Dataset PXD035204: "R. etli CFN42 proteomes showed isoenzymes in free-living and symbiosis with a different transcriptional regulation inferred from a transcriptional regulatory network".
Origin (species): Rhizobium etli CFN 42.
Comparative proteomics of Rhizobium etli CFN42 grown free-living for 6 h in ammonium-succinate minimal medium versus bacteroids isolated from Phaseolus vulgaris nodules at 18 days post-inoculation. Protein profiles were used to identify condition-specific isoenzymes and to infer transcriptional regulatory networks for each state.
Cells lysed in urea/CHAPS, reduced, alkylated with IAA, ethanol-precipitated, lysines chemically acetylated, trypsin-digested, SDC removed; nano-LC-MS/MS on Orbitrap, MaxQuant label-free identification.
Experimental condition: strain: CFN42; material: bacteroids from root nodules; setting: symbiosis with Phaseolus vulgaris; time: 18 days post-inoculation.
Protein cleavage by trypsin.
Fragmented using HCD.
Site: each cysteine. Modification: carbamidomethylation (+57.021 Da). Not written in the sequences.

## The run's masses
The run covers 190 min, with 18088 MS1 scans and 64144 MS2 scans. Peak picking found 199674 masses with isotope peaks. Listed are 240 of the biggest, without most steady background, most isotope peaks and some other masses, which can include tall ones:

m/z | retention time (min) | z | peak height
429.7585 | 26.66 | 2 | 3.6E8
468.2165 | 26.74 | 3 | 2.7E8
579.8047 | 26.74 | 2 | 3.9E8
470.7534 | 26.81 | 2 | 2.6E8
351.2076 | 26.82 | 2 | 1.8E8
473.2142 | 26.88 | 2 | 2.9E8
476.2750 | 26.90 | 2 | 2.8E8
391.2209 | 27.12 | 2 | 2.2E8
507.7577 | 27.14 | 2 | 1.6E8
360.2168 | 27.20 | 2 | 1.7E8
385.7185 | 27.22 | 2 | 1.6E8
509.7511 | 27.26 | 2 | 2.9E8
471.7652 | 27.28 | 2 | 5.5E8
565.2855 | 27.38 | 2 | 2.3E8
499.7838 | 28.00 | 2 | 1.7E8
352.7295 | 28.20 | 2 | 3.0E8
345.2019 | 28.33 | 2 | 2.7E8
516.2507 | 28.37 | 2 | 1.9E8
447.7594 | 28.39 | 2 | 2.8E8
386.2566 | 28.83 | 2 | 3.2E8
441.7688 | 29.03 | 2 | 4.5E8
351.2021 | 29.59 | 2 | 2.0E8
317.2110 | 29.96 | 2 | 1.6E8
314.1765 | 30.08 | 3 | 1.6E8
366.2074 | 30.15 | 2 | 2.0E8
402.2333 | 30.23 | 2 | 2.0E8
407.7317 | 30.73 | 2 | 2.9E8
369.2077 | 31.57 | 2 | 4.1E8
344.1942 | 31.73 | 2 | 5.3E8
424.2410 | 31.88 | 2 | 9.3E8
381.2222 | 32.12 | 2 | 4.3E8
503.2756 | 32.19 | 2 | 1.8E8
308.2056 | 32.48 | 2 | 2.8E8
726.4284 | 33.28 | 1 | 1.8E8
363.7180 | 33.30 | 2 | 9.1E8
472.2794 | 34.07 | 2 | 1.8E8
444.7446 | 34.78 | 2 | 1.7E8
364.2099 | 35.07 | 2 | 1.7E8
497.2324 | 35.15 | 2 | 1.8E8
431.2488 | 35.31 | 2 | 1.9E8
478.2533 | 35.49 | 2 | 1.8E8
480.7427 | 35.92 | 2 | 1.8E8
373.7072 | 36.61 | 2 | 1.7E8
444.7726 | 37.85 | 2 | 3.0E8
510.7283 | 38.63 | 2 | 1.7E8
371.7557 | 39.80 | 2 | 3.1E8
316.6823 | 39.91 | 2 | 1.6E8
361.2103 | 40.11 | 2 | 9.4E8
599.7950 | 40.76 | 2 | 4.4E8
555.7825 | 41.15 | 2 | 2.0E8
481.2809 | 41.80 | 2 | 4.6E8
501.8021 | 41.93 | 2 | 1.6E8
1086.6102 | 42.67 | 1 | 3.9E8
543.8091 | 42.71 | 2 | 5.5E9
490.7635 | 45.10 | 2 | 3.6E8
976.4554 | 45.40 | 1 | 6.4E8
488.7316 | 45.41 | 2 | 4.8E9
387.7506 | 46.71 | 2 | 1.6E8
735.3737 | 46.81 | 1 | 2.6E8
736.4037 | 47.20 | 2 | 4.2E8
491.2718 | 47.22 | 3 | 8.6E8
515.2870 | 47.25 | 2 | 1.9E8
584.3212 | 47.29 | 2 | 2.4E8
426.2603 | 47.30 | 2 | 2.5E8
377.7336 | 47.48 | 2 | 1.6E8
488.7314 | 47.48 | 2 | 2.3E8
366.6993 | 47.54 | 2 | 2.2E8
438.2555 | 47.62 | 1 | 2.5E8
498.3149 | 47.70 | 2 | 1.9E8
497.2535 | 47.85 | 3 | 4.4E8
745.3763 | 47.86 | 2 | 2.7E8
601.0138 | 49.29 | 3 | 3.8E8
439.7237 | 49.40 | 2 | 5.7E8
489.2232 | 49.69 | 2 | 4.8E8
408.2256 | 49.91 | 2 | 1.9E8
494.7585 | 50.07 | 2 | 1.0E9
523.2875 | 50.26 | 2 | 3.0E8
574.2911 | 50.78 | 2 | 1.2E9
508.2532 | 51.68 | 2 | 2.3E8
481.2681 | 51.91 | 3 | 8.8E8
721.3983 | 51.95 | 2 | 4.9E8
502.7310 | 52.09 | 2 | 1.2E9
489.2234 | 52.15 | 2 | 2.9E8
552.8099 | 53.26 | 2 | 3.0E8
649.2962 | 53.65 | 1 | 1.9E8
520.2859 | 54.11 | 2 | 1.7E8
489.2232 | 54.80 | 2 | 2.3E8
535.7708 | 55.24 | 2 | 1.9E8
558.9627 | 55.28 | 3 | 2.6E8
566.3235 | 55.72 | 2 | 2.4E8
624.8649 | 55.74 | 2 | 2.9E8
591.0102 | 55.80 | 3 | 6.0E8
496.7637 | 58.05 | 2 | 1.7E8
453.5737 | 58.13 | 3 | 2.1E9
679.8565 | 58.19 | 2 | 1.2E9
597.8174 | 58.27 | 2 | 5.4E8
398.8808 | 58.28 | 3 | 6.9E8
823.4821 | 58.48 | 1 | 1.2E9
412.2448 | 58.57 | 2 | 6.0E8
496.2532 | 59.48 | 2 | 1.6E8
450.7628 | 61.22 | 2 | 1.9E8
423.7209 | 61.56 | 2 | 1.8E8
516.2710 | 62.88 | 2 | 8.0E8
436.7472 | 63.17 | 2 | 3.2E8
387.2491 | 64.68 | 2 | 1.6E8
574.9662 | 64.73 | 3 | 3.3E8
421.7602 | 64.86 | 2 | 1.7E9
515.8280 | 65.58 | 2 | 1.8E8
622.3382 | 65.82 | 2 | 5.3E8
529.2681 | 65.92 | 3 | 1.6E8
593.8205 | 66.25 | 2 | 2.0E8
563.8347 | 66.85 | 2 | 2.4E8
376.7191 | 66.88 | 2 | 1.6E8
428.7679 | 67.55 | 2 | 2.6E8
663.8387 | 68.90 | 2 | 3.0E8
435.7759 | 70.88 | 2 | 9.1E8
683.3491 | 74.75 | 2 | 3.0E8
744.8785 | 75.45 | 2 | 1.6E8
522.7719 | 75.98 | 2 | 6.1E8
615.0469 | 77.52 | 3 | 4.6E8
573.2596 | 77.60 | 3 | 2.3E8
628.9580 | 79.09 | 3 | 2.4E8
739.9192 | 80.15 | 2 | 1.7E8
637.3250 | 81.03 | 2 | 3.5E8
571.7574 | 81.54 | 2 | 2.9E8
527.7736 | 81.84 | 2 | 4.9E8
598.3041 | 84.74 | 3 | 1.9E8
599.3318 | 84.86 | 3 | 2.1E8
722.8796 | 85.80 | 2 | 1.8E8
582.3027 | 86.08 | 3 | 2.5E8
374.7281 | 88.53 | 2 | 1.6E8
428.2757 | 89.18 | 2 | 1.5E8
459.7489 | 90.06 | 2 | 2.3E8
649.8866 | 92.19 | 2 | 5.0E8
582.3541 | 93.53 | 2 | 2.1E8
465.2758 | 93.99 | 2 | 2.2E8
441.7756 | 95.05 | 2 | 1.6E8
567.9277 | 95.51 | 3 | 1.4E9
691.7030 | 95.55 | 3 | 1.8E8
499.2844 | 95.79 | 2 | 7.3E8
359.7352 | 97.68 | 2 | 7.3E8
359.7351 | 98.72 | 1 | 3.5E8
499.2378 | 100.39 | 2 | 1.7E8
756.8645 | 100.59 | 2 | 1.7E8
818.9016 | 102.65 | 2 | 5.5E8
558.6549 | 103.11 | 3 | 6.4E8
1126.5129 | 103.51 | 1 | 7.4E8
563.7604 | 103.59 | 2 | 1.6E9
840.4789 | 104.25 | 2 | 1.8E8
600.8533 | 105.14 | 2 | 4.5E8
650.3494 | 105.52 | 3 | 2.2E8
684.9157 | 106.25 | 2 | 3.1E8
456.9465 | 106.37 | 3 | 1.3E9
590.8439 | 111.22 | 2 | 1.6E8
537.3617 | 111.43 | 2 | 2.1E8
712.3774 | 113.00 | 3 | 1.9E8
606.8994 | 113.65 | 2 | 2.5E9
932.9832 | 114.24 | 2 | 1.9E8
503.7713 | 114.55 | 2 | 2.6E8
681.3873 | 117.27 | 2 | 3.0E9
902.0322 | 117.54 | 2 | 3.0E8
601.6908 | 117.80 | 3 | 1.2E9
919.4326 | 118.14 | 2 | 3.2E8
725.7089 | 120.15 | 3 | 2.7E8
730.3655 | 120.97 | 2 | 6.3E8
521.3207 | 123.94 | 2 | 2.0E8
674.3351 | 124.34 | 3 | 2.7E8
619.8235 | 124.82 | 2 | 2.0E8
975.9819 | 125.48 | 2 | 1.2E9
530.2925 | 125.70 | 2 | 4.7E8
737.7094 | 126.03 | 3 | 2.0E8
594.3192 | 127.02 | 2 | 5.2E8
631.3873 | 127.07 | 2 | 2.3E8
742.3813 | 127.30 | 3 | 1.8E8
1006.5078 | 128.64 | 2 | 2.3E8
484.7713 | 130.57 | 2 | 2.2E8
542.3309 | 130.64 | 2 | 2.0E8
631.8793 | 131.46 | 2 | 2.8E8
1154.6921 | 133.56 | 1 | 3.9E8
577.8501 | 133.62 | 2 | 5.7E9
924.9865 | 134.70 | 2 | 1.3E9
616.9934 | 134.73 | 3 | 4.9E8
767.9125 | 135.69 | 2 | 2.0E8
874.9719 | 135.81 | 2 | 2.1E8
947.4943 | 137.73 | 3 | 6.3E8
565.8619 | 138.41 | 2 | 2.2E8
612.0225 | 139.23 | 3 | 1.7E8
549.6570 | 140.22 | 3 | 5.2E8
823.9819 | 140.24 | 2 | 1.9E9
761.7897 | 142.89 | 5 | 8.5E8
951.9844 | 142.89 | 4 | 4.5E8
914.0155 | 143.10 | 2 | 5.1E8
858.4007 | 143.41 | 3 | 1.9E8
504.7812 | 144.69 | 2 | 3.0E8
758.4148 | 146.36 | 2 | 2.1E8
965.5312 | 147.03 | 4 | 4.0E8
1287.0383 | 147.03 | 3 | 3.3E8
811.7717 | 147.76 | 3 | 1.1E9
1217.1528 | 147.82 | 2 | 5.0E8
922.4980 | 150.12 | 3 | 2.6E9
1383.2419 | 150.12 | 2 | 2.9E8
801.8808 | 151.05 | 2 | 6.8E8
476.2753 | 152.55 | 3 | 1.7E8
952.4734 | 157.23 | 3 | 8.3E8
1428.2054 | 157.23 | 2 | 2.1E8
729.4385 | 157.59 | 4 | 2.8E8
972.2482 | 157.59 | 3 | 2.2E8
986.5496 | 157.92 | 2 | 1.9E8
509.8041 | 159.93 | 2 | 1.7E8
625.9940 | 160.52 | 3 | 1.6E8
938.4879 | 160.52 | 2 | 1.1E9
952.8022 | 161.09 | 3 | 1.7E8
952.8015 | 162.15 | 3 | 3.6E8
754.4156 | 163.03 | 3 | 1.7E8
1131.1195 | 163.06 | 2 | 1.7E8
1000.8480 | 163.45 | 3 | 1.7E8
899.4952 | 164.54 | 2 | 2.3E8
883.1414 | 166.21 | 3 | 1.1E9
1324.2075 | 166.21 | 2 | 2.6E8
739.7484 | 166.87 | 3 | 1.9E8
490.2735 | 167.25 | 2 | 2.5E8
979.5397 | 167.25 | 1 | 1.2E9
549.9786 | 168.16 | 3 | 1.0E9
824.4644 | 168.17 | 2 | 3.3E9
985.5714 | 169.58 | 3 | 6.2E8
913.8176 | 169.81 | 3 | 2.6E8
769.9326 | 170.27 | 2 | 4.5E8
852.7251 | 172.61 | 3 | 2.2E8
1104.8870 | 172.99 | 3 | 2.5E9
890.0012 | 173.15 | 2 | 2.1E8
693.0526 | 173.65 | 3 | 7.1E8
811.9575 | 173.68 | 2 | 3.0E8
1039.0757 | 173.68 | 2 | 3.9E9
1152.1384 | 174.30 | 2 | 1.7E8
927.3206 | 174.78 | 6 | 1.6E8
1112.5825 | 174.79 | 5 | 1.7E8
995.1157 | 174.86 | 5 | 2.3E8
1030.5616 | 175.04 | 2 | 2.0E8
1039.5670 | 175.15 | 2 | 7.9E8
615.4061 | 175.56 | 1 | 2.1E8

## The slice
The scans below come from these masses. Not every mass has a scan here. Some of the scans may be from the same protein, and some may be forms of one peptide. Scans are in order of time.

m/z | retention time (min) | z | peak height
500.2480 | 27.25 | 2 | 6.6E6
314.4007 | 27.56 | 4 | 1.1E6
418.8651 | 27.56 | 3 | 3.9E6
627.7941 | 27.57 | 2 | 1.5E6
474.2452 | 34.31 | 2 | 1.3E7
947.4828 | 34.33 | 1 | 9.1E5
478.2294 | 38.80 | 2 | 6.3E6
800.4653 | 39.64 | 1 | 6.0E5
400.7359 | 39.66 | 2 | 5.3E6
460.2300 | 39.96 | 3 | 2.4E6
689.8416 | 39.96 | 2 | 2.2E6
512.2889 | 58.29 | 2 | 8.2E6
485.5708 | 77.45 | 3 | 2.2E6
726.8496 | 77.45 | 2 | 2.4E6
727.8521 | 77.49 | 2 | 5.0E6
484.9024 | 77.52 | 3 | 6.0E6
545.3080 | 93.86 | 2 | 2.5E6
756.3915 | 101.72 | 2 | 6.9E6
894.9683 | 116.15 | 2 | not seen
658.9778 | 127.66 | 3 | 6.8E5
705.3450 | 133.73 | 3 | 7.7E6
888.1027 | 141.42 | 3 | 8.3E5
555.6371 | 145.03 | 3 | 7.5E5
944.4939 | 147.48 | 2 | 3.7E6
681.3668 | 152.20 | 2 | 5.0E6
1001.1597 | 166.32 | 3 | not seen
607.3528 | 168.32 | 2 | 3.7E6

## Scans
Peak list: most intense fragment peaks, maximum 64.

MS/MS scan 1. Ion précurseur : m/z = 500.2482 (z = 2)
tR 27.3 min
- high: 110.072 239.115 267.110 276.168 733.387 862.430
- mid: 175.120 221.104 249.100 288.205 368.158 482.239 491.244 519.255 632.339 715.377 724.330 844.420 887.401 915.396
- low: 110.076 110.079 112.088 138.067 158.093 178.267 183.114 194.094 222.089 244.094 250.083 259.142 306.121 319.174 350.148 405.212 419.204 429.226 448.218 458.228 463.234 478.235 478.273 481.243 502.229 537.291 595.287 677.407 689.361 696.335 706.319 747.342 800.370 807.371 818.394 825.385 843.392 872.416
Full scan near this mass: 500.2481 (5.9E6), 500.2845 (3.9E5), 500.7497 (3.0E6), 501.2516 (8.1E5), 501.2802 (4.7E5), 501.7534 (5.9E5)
Fragment matches:
y1 +R	175.12
y2 +T	276.17
y3 +E	405.21
y4 +N	519.26
y5 +L	632.34
y6 +T	733.39
y7 +E	862.43
b2 +HE	267.11
b3 +T	368.16
b4 +L	481.24
b5 +N	595.29
b6 +E	724.33
b7 +T	825.39
y1-NH3	158.09
y2-NH3	259.14
y4-NH3	502.23
y6-H2O	715.38
y7-H2O	844.42
b2-H2O	249.10
b3-H2O	350.15
b4-H2O	463.23
b6-H2O	706.32
b7-H2O	807.37
a2	239.12
a6	696.34
parent-H2O^2	491.24
int NE	244.09
int ETLN	458.23
immonium H	110.07
immonium R-NH3	112.09
Candidates: {"HETLNETR": "confident"}

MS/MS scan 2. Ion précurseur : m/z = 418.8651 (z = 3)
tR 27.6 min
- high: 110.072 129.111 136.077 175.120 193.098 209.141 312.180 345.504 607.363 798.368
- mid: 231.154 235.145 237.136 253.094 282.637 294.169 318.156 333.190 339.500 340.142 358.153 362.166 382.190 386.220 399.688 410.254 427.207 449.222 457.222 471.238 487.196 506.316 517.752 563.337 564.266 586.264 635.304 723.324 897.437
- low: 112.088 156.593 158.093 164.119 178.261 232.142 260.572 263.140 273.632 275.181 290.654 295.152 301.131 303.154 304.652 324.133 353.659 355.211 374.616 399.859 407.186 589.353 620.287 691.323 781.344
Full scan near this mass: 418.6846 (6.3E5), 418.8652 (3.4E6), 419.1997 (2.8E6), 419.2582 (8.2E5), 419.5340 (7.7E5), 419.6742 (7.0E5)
Fragment matches:
y1 +R	175.12
y2 +H	312.18
y2^2	156.59
y3 +D	427.21
y4 +H	564.27
y4^2	282.64
y5 +A	635.30
y5^2	318.16
y6 +Y	798.37
y6^2	399.69
y7 +V	897.44
y7^2	449.22
y8^2 +H	517.75
y8^3	345.50
y9^3 +Y	399.86
b3 +GYH	358.15
b4 +V	457.22
b5 +Y	620.29
b6 +A	691.32
y1-NH3	158.09
y2-H2O	294.17
y2-NH3	295.15
y4-H2O^2	273.63
y6-NH3	781.34
b3-H2O	340.14
a2	193.10
int HV-CO	209.14
int VY-CO	235.15
int HV	237.14
int HD	253.09
int VY	263.14
int YH	301.13
int AHD	324.13
int HVYA	471.24
int YAHD	487.20
immonium H	110.07
immonium R-NH3	112.09
immonium Y	136.08
Candidates: {"GYHVYAHDHR": "confident"}

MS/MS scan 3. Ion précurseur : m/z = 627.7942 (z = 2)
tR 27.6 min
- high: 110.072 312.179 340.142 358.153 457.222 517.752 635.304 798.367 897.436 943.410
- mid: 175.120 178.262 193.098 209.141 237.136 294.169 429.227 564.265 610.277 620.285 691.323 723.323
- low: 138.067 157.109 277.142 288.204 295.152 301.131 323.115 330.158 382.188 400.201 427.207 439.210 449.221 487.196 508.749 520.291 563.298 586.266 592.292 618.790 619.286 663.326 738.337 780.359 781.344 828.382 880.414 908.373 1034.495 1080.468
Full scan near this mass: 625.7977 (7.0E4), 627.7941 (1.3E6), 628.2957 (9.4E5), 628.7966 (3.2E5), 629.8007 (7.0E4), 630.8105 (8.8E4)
The same neutral mass as scan 2, in a different charge state and at about the same time. Recurring here: scan 2's y2, y3, y4, y5, y6, y7, y7^2 and y8^2.
Fragment matches:
y1 +R	175.12
y2 +H	312.18
y3 +D	427.21
y4 +H	564.27
y5 +A	635.30
y6 +Y	798.37
y7 +V	897.44
y7^2	449.22
y8 +H	1034.50
y8^2	517.75
b3 +GYH	358.15
b4 +V	457.22
b5 +Y	620.29
b6 +A	691.32
b7 +H	828.38
b8 +D	943.41
b9 +H	1080.47
y1-H2O	157.11
y2-H2O	294.17
y2-NH3	295.15
y6-H2O	780.36
y6-NH3	781.34
y7-NH3	880.41
y8-H2O^2	508.75
b3-H2O	340.14
b4-H2O	439.21
a2	193.10
a3	330.16
a4	429.23
a5	592.29
a6	663.33
parent-H2O^2	618.79
parent-NH3^2	619.29
int HV-CO	209.14
int HV	237.14
int YH	301.13
int YHV	400.20
int YAHD	487.20
immonium H	110.07
Candidates: {"GYHVYAHDHR": "confident"}

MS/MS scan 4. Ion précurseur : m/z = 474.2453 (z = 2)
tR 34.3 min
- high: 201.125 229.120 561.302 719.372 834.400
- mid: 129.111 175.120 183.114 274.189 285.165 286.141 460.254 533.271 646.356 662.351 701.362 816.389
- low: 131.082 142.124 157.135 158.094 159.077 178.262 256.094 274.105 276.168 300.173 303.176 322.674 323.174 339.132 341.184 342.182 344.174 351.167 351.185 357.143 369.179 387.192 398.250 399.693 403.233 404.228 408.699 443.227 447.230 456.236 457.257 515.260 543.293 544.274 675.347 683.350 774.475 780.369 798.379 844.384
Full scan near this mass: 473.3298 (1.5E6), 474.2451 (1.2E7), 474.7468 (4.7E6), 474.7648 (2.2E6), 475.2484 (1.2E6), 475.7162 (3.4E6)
Fragment matches:
y1 +R	175.12
y2 +V	274.19
y3 +E	403.23
y4 +G	460.25
y5 +T	561.30
y6 +T	662.35
y7 +G	719.37
y8 +D	834.40
b2 +ID	229.12
b3 +G	286.14
b4 +T	387.19
y1-NH3	158.09
y4-NH3	443.23
y5-H2O	543.29
y5-NH3	544.27
y6-H2O^2	322.67
y7-H2O	701.36
y7-H2O^2	351.19
y8-H2O	816.39
y8-H2O^2	408.70
b4-H2O	369.18
a2	201.13
int GT-CO	131.08
int GT	159.08
int DGT-H2O	256.09
int DGT	274.11
Candidates: {"IDGTTGEVR": "confident"}

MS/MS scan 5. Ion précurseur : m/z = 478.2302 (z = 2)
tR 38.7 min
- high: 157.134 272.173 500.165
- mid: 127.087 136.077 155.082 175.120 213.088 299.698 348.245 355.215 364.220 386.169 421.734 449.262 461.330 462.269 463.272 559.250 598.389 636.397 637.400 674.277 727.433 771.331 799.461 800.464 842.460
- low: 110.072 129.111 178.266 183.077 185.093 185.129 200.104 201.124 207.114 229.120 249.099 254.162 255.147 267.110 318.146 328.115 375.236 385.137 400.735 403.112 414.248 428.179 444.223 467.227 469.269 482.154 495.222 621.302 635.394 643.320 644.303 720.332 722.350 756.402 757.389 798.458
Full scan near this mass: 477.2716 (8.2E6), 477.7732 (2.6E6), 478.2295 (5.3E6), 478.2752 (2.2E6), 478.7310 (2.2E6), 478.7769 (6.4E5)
Fragment matches:
y1 +R	175.12
y2 +P	272.17
y4 +GD	444.22
y5 +D	559.25
y6 +D	674.28
y7 +P	771.33
y7^2	386.17
b2 +AI	185.13
y2-H2O	254.16
y2-NH3	255.15
a2	157.13
int PDD	328.12
int PDDG	385.14
int DDGD	403.11
int PDDGD	500.17
Candidates: {"AIPDDGDPR": "fairly confident"}

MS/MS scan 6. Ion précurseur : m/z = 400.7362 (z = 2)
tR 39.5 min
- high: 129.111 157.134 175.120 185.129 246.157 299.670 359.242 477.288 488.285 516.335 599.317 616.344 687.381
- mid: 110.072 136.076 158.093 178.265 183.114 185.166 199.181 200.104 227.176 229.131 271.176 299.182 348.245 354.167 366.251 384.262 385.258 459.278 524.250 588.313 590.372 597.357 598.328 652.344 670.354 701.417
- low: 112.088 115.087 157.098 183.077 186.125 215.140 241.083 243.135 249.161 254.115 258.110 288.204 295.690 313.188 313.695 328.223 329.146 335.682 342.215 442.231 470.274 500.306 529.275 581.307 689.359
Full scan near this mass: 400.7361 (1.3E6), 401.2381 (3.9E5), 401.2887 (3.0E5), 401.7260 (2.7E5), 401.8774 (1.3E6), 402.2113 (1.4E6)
Fragment matches:
y1 +R	175.12
y2 +A	246.16
y3 +L	359.24
y4 +E	488.29
y5 +Q	616.34
y6 +A	687.38
b2 +LA	185.13
b3 +Q	313.19
b4 +E	442.23
y1-NH3	158.09
y2-NH3	229.13
y3-NH3	342.22
y4-H2O	470.27
y5-H2O	598.33
y5-NH3	599.32
y5-H2O^2	299.67
y6-NH3	670.35
y6-NH3^2	335.68
a2	157.13
int AQ	200.10
int EL-CO	215.14
int EL	243.14
int QE	258.11
int AQE	329.15
immonium R-NH3	112.09
Candidates: {"LAQELAR": "confident"}

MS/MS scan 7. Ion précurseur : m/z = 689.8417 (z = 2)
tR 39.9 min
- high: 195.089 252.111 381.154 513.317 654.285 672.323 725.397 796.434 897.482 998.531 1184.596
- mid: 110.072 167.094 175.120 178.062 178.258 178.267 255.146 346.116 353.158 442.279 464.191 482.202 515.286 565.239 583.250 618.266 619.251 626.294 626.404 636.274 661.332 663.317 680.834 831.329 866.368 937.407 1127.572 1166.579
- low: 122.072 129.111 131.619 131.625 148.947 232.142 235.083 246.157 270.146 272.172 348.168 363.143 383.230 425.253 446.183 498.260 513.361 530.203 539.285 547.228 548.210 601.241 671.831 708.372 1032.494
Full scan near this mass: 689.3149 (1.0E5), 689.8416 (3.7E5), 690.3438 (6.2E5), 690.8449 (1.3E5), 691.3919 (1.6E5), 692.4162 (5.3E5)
Fragment matches:
y1 +R	175.12
y2 +G	232.14
y4 +PI	442.28
y5 +A	513.32
y7 +PD	725.40
y8 +A	796.43
y9 +T	897.48
y10 +T	998.53
y11 +E	1127.57
y12 +G	1184.60
y13^2 +H	661.33
b2 +GH	195.09
b3 +G	252.11
b4 +E	381.15
b5 +T	482.20
b6 +T	583.25
b7 +A	654.29
b9 +PD	866.37
b10 +A	937.41
y4-NH3	425.25
y7-NH3	708.37
y12-H2O	1166.58
b4-H2O	363.14
b5-H2O	464.19
b6-H2O	565.24
b7-H2O	636.27
a2	167.09
a4	353.16
a7	626.29
parent-H2O^2	680.83
int TAP	270.15
immonium H	110.07
Candidates: {"GHGETTAPDAPIGR": "confident"}

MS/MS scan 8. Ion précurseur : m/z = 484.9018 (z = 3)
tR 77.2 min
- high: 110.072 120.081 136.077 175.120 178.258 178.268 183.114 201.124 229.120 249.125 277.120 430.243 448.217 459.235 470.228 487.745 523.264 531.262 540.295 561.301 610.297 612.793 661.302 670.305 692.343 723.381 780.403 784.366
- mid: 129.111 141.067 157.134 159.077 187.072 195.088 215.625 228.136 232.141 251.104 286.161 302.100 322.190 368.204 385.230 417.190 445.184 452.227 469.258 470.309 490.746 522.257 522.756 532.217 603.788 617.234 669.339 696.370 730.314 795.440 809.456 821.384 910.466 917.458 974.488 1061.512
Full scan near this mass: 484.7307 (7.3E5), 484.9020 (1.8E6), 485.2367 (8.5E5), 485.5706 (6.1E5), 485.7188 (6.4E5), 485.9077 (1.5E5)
Fragment matches:
y1 +R	175.12
y2 +F	322.19
y5 +GGS	523.26
y6 +S	610.30
y7 +L	723.38
y8 +G	780.40
y9 +H	917.46
y9^2	459.24
y10 +G	974.49
y10^2	487.75
y11 +S	1061.51
y11^2	531.26
y12^2 +Y	612.79
y13^2 +D	670.31
b2 +LD	229.12
b7	730.31
y11-H2O^2	522.26
y12-H2O^2	603.79
y13-H2O^2	661.30
a2	201.12
int GH	195.09
int YS	251.10
int YSGH	445.18
immonium H	110.07
immonium F	120.08
immonium Y	136.08
y11-H2O^2 isotope	522.76
Candidates: {"LDYSGHGLSGGSFR": "confident"}

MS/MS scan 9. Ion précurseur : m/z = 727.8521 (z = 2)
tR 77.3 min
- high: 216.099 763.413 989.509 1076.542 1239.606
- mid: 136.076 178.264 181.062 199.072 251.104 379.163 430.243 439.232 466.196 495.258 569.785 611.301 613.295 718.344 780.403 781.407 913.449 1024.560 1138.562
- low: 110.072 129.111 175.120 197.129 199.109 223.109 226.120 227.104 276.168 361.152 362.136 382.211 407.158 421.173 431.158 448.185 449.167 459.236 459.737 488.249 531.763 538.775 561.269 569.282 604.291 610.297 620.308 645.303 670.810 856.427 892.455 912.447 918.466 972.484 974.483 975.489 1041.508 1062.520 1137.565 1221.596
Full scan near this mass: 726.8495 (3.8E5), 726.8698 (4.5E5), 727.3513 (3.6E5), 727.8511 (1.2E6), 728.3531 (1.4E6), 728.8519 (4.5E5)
Fragment matches:
y1 +R	175.12
y2 +T	276.17
y3 +Y	439.23
y6 +PNI	763.41
y6^2	382.21
y7 +E	892.46
y8 +P	989.51
y8^2	495.26
y9 +S	1076.54
y9^2	538.78
y10 +Y	1239.61
y10^2	620.31
b2 +SQ	216.10
b3 +Y	379.16
b4 +S	466.20
y8-NH3	972.48
y10-H2O	1221.60
y10-H2O^2	611.30
b2-NH3	199.07
b3-H2O	361.15
b3-NH3	362.14
b4-H2O	448.19
b4-NH3	449.17
int PE-CO	199.11
int YS-CO	223.11
int PE	227.10
int YS	251.10
int PNIY	488.25
immonium Y	136.08
Candidates: {"SQYSPEPNIYTR": "confident"}

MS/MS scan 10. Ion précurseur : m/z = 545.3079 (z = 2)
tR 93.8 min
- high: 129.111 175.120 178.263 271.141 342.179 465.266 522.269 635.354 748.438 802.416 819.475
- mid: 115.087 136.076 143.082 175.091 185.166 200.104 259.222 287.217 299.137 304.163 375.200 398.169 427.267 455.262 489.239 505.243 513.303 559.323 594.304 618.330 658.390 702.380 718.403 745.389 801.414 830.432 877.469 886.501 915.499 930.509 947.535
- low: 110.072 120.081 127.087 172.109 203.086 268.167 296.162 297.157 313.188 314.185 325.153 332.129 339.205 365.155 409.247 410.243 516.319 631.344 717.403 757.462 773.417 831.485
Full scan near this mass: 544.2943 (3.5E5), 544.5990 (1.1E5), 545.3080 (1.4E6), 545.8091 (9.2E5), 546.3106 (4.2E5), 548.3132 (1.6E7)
Fragment matches:
y1 +R	175.12
y2 +E	304.16
y3 +A	375.20
y4 +F	522.27
y5 +L	635.35
y6 +I	748.44
y7 +A	819.48
y7^2	410.24
y8 +Q	947.54
b2 +AA	143.08
b3 +Q	271.14
b4 +A	342.18
b5 +I	455.26
b9	915.50
y4-NH3	505.24
y5-NH3	618.33
y8-NH3	930.51
y8-H2O^2	465.27
b4-NH3	325.15
a2	115.09
a4	314.19
a5	427.27
int AQ-CO	172.11
int AQ	200.10
int QAI	313.19
immonium F	120.08
Candidates: {"AAQAILFAER": "confident"}

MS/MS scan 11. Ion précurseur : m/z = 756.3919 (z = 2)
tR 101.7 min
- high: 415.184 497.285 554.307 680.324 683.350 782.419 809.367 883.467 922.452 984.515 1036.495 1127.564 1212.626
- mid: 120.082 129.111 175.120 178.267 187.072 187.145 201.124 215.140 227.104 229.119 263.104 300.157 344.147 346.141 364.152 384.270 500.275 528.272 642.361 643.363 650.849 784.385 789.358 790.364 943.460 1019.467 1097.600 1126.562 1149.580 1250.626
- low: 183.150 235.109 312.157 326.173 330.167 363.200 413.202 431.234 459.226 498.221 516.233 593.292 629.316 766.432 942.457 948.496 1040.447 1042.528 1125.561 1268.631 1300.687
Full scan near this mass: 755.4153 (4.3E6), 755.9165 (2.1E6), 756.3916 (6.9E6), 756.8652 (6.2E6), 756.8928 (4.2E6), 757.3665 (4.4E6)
Fragment matches:
y1 +R	175.12
y4 +PPQ	497.29
y5 +G	554.31
y6 +E	683.35
y7 +V	782.42
y8 +T	883.47
y9 +T	984.52
y10 +I	1097.60
y11 +D	1212.63
b2 +AD	187.07
b3 +I	300.16
b4 +D	415.18
b5 +I	528.27
b6 +T	629.32
a5	500.28
int IT-CO	187.15
int TV	201.12
int IT	215.14
int DI	229.12
int DIT-H2O	312.16
int DIT	330.17
int DID	344.15
Candidates: {"ADIDITTVEGPPQR": "confident"}
Probable co-eluting peptide: FDTINLESTETSR, 2+, precursor 756.86. Ions: b2 263.10, y3 363.20, b3 364.15, y5 593.29, y6 680.32, y7 809.37, y8 922.45, y9 1036.50, y10 1149.58, y11 1250.63

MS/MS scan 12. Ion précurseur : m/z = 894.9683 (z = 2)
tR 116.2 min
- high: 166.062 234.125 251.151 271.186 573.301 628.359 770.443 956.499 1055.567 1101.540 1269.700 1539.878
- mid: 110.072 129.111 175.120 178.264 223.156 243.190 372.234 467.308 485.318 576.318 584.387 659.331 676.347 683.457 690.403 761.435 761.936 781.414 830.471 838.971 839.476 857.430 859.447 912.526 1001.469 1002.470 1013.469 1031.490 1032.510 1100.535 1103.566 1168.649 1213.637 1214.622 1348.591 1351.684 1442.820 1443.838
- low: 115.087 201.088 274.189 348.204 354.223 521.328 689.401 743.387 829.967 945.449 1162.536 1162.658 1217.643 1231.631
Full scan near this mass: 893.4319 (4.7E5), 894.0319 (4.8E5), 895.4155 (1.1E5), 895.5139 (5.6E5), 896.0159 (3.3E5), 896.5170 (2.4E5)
Fragment matches:
y1 +R	175.12
y5	573.30
y10	1001.47
y11 +V	1100.54
b5	576.32
b6 +L	689.40
b15^2	743.39
immonium H	110.07
y10 isotope	1002.47
Candidates: {"DLPIHLVGGAQDPATER": "fairly confident"}

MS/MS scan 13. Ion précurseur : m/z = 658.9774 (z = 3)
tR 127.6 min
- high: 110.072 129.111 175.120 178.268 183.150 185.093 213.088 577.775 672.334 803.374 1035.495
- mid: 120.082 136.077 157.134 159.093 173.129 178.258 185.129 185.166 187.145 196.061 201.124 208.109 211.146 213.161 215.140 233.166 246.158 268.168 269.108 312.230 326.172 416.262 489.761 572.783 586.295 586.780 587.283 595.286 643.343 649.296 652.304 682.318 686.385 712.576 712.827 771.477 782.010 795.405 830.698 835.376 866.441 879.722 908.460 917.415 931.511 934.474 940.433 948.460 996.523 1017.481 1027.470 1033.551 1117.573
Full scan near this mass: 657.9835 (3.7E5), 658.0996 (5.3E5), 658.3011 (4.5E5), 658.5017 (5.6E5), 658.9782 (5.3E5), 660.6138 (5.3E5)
Fragment matches:
y1 +R	175.12
y6	672.33
y7 +M	803.37
y8 +H	940.43
y9 +S	1027.47
b5	649.30
b6 +W	835.38
b7 +L	948.46
b8 +S	1035.50
b9^2 +H	586.78
b10^2 +M	652.30
y12-NH3^2	712.83
b8-H2O	1017.48
b9-H2O^2	577.78
int LS-CO	173.13
int LS	201.12
int HM	269.11
immonium H	110.07
immonium F	120.08
immonium W	159.09
b9^2 isotope	587.28
Candidates: {"RTEFDWLSHMPGEVDR": "fairly confident"}

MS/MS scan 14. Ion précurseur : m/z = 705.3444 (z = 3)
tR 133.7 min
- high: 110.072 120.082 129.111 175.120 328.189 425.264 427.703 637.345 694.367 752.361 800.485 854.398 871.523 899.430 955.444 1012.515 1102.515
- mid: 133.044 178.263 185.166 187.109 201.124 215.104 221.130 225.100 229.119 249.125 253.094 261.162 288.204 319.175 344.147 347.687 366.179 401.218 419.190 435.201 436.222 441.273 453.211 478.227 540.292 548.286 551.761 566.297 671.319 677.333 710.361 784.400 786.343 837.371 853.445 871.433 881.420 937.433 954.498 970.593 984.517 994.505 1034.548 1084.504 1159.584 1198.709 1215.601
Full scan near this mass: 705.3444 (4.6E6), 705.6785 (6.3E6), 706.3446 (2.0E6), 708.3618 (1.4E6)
Fragment matches:
y1 +R	175.12
y2 +I	288.20
y3 +H	425.26
y4 +D	540.29
y5 +P	637.35
y5^2	319.18
y6 +G	694.37
y6^2	347.69
y7 +C	854.40
y7^2	427.70
y8 +T	955.44
y8^2	478.23
y9 +F	1102.52
y9^2	551.76
y10 +L	1215.60
b2 +ID	229.12
b3 +H	366.18
b4 +S	453.21
b5 +L	566.30
b7 +EG	752.36
b8 +F	899.43
b9 +L	1012.52
b10 +F	1159.58
y7-NH3	837.37
y7-NH3^2	419.19
y8-H2O	937.43
y9-H2O	1084.50
b4-H2O	435.20
b5-H2O	548.29
b6-H2O	677.33
b8-H2O	881.42
b9-H2O	994.51
a2	201.12
a8	871.43
a9	984.52
int FT-CO	221.13
int HS	225.10
int FT	249.13
int DH	253.09
int FL	261.16
immonium H	110.07
immonium F	120.08
immonium C(cam)	133.04
Candidates: {"IDHSLEGFLFTCGPDHIR": "confident"}

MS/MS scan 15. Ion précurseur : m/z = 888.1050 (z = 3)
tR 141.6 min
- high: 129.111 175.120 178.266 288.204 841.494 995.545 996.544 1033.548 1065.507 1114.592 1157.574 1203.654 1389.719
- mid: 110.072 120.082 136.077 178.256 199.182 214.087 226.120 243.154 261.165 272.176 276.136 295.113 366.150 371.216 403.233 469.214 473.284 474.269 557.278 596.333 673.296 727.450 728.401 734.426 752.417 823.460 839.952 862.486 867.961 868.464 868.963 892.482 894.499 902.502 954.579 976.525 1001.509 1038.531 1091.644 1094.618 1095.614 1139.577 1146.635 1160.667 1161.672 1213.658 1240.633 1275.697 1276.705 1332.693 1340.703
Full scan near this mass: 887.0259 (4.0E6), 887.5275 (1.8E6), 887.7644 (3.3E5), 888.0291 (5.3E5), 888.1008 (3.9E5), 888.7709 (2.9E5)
Fragment matches:
y1 +R	175.12
y5	596.33
y7 +GV	752.42
y8 +A	823.46
y9 +A	894.50
y10 +T	995.55
y11 +V	1094.62
y18^2	867.96
b2 +FM[+15.9949]	295.11
b3 +A	366.15
immonium H	110.07
immonium F	120.08
y18^2 isotope	868.46
y18^2 2nd isotope	868.96
y10 isotope	996.54
y11 isotope	1095.61
Candidates: {"FM[+15.9949]ACTTSIGPGALNMVTAAGVAHVNR": "fairly confident"}

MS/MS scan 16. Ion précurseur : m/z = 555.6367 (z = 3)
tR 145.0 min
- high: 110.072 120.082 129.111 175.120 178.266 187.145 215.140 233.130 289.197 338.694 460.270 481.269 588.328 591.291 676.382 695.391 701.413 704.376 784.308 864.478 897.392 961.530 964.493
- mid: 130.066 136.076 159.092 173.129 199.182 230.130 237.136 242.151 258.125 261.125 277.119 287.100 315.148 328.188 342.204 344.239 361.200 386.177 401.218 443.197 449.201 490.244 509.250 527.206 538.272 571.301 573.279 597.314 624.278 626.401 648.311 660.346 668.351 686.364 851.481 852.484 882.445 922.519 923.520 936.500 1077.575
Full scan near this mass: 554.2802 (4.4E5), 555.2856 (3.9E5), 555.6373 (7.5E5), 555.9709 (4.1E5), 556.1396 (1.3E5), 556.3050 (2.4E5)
Fragment matches:
y1 +R	175.12
y2 +W	361.20
y3 +V	460.27
y4 +Q	588.33
y5 +L	701.41
y6 +Y	864.48
y7 +P	961.53
y7^2	481.27
b4	490.24
b5 +T	591.29
b6 +L	704.38
b7^2 +P	401.22
b8 +Y	964.49
b9 +L	1077.58
y4-NH3	571.30
b5-H2O	573.28
b6-H2O	686.36
a6	676.38
a8	936.50
int TL-CO	187.15
int TL	215.14
int PY-CO	233.13
int LQ	242.15
int PY	261.13
immonium F	120.08
immonium Y	136.08
immonium W	159.09
Candidates: {"FRADTLPYLQVWR": "confident"}

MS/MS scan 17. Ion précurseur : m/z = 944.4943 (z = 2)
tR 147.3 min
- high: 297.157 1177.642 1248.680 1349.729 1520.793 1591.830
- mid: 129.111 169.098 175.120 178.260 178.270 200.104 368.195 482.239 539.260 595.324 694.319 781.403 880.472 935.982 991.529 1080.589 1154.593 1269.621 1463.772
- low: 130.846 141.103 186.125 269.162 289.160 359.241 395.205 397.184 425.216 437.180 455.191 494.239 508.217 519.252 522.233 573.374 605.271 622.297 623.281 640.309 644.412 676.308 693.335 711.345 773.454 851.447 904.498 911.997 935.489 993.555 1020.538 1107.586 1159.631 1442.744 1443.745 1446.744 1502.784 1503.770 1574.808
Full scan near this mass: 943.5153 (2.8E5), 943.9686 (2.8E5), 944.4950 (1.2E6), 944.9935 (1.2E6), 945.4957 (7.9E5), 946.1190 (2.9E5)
Fragment matches:
y1 +R	175.12
y3 +GY	395.21
y4 +S	482.24
y5 +L	595.32
y6 +W	781.40
y7 +V	880.47
y8 +L	993.56
y9 +S	1080.59
y10 +P	1177.64
y11 +A	1248.68
y12 +T	1349.73
y13 +N	1463.77
y14 +G	1520.79
y15 +A	1591.83
b2 +PA	169.10
b3 +Q	297.16
b4 +A	368.20
b5 +G	425.22
b6 +N	539.26
b7 +T	640.31
b8 +A	711.35
b12	1107.59
y10-H2O	1159.63
y13-NH3	1446.74
y14-H2O	1502.78
y14-NH3	1503.77
y15-NH3	1574.81
y16-H2O^2	851.45
b6-NH3	522.23
b7-H2O	622.30
b7-NH3	623.28
b8-H2O	693.34
b8-NH3	694.32
a2	141.10
a3	269.16
parent-H2O^2	935.49
parent-NH3^2	935.98
int AQ	200.10
Candidates: {"PAQAGNTAPSLVWLSGYR": "confident"}

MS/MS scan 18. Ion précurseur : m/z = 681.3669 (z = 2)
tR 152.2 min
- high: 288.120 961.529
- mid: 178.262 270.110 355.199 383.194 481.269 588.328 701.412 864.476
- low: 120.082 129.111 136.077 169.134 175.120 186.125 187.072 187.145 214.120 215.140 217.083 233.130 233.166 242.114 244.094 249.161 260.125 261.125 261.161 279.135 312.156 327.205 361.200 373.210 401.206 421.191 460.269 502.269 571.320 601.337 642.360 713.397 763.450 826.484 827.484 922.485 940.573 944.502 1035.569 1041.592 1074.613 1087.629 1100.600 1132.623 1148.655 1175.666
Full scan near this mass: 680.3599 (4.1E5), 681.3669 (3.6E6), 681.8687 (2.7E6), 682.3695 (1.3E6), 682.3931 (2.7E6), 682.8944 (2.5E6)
Against scan 16, the neutral mass is about 303.17 Da lighter. Recurring here: scan 16's y1, y2, y3, y4, y5, y6, y7 and y7^2. Moved by the same mass: that scan's b4 to 187.07 (b2 here), b5 to 288.12 (b3 here), b6 to 401.21 (b4 here).
Fragment matches:
y1 +R	175.12
y2 +W	361.20
y3 +V	460.27
y4 +Q	588.33
y5 +L	701.41
y6 +Y	864.48
y7 +P	961.53
y7^2	481.27
y8 +L	1074.61
y9 +T	1175.67
b2 +AD	187.07
b3 +T	288.12
b4 +L	401.21
y7-NH3	944.50
b3-H2O	270.11
b4-H2O	383.19
a3	260.13
a4	373.21
int TL-CO	187.15
int TL	215.14
int DT	217.08
int PY-CO	233.13
int PY	261.13
int PYLQ	502.27
int PYLQV	601.34
immonium Y	136.08
Candidates: {"ADTLPYLQVWR": "confident"}

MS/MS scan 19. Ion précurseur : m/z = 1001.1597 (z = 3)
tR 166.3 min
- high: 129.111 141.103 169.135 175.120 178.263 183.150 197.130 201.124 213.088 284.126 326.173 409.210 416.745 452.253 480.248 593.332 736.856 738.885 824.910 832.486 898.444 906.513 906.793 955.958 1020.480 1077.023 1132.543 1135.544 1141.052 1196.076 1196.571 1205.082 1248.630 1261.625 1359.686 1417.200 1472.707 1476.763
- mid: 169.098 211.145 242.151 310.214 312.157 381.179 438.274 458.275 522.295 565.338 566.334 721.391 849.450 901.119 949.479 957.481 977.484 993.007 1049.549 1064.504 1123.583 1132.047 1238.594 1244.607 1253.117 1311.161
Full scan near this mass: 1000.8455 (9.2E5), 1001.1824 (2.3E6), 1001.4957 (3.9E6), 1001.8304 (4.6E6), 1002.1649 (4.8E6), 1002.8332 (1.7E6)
Fragment matches:
y1 +R	175.12
y4 +PVS	458.28
y7 +AFR	832.49
y7^2	416.75
y14	1476.76
y14^2	738.89
y16^2 +GD	824.91
y17^2 +F	898.44
y18^2 +D	955.96
y19^2 +E	1020.48
y20^2 +I	1077.02
y21^2 +Q	1141.05
y22^2 +Q	1205.08
y23^2 +L	1261.63
y24^2 +V	1311.16
y25^2 +P	1359.69
y25^3	906.79
y26^2 +D	1417.20
y27^3 +P	977.48
b2 +AP	169.10
b3 +D	284.13
b4 +P	381.18
b5 +V	480.25
b6 +L	593.33
b7 +Q	721.39
b8 +Q	849.45
y21-H2O^2	1132.05
y21-NH3^2	1132.54
y22-H2O^2	1196.08
y22-NH3^2	1196.57
y23-NH3^2	1253.12
a2	141.10
a5	452.25
a6	565.34
int PV-CO	169.14
int PV	197.13
int TV	201.12
int PD	213.09
int LQ	242.15
int PVL	310.21
int DPV	312.16
int PDPV	409.21
int PVLQ	438.27
int PDPVL	522.30
int PVLQQ	566.33
Candidates: {"APDPVLQQIEDFGDGTVSANDAFRPVSR": "confident"}

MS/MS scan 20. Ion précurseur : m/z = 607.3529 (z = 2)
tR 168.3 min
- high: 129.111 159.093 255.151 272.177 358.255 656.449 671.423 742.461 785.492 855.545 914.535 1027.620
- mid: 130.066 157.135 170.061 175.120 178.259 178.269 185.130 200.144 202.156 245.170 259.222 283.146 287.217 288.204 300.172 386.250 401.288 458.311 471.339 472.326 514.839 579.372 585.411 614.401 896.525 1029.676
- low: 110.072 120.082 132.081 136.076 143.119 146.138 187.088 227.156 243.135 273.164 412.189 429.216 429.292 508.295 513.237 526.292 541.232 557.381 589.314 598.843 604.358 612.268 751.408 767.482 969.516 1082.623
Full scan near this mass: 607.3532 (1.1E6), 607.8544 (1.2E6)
Fragment matches:
y1 +R	175.12
y2 +I	288.20
y3 +I	401.29
y4 +A	472.33
y5 +L	585.41
y6 +A	656.45
y7 +E	785.49
y8 +E	914.54
y9 +L	1027.62
b2 +WL	300.17
b3 +E	429.22
y7-H2O	767.48
y8-H2O	896.53
a2	272.18
parent-NH3^2	598.84
immonium W	159.09
Candidates: {"WLEEALAIIR": "confident"}

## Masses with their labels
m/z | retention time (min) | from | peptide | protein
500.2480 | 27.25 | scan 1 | HETLNETR | Lysophospholipase protein (Q2K693)
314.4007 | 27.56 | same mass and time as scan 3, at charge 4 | GYHVYAHDHR | Lysophospholipase protein (Q2K693)
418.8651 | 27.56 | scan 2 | GYHVYAHDHR | Lysophospholipase protein (Q2K693)
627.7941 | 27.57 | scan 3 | GYHVYAHDHR | Lysophospholipase protein (Q2K693)
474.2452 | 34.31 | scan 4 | IDGTTGEVR | Hypothetical conserved protein (Q2K687)
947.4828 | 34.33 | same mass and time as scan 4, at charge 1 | IDGTTGEVR | Hypothetical conserved protein (Q2K687)
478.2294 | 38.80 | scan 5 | AIPDDGDPR | Hypothetical conserved protein (Q2K687)
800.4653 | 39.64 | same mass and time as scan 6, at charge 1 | LAQELAR | Palmitoyl-protein thioesterase ABHD10, mitochondrial (Q2KDK4)
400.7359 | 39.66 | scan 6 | LAQELAR | Palmitoyl-protein thioesterase ABHD10, mitochondrial (Q2KDK4)
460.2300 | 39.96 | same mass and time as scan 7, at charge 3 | GHGETTAPDAPIGR | Lysophospholipase protein (Q2K693)
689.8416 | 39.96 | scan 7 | GHGETTAPDAPIGR | Lysophospholipase protein (Q2K693)
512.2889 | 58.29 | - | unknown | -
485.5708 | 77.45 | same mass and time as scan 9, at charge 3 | SQYSPEPNIYTR | Palmitoyl-protein thioesterase ABHD10, mitochondrial (Q2KDK4)
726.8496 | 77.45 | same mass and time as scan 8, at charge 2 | LDYSGHGLSGGSFR | Palmitoyl-protein thioesterase ABHD10, mitochondrial (Q2KDK4)
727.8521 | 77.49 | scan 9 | SQYSPEPNIYTR | Palmitoyl-protein thioesterase ABHD10, mitochondrial (Q2KDK4)
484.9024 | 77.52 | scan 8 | LDYSGHGLSGGSFR | Palmitoyl-protein thioesterase ABHD10, mitochondrial (Q2KDK4)
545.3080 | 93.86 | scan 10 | AAQAILFAER | Lysophospholipase protein (Q2K693)
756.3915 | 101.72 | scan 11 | ADIDITTVEGPPQR | Hypothetical conserved protein (Q2K687)
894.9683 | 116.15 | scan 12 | DLPIHLVGGAQDPATER | Lysophospholipase protein (Q2K693)
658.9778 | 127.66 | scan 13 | RTEFDWLSHMPGEVDR | Lysophospholipase protein (Q2K693)
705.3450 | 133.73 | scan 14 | IDHSLEGFLFTCGPDHIR | Hypothetical conserved protein (Q2K687)
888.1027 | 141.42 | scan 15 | FM[+15.9949]ACTTSIGPGALNMVTAAGVAHVNR | iolD
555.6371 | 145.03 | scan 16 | FRADTLPYLQVWR | Hypothetical conserved protein (Q2K687)
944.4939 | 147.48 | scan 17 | PAQAGNTAPSLVWLSGYR | Palmitoyl-protein thioesterase ABHD10, mitochondrial (Q2KDK4)
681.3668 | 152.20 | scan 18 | ADTLPYLQVWR | Hypothetical conserved protein (Q2K687)
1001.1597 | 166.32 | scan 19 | APDPVLQQIEDFGDGTVSANDAFRPVSR | iolD
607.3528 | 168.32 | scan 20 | WLEEALAIIR | Palmitoyl-protein thioesterase ABHD10, mitochondrial (Q2KDK4)

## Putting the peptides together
- Scans 1, 2, 3, 7, 10, 12 and 13: 6 peptides of Lysophospholipase protein (RHE_CH02875, Q2K693). These scans cover residues 54-77, 148-157, 185-200, 238-254 and 283-290 of its 309 residues.
- Scans 4, 5, 11, 14, 16 and 18: 6 peptides of Hypothetical conserved protein (RHE_CH02881, Q2K687). These scans cover residues 37-63, 104-117, 124-132 and 219-231 of its 279 residues.
- Scans 6, 8, 9, 17 and 20: 5 peptides of Palmitoyl-protein thioesterase ABHD10, mitochondrial (RHE_CH00259, Q2KDK4). These scans cover residues 30-47, 72-85, 92-101, 123-129 and 174-185 of its 271 residues.
- Scans 15 and 19: 2 peptides of Myo-inositol catabolism, acetolactate synthase protein (iolD, Q2KAI9). These scans cover residues 85-110 and 125-152 of its 616 residues.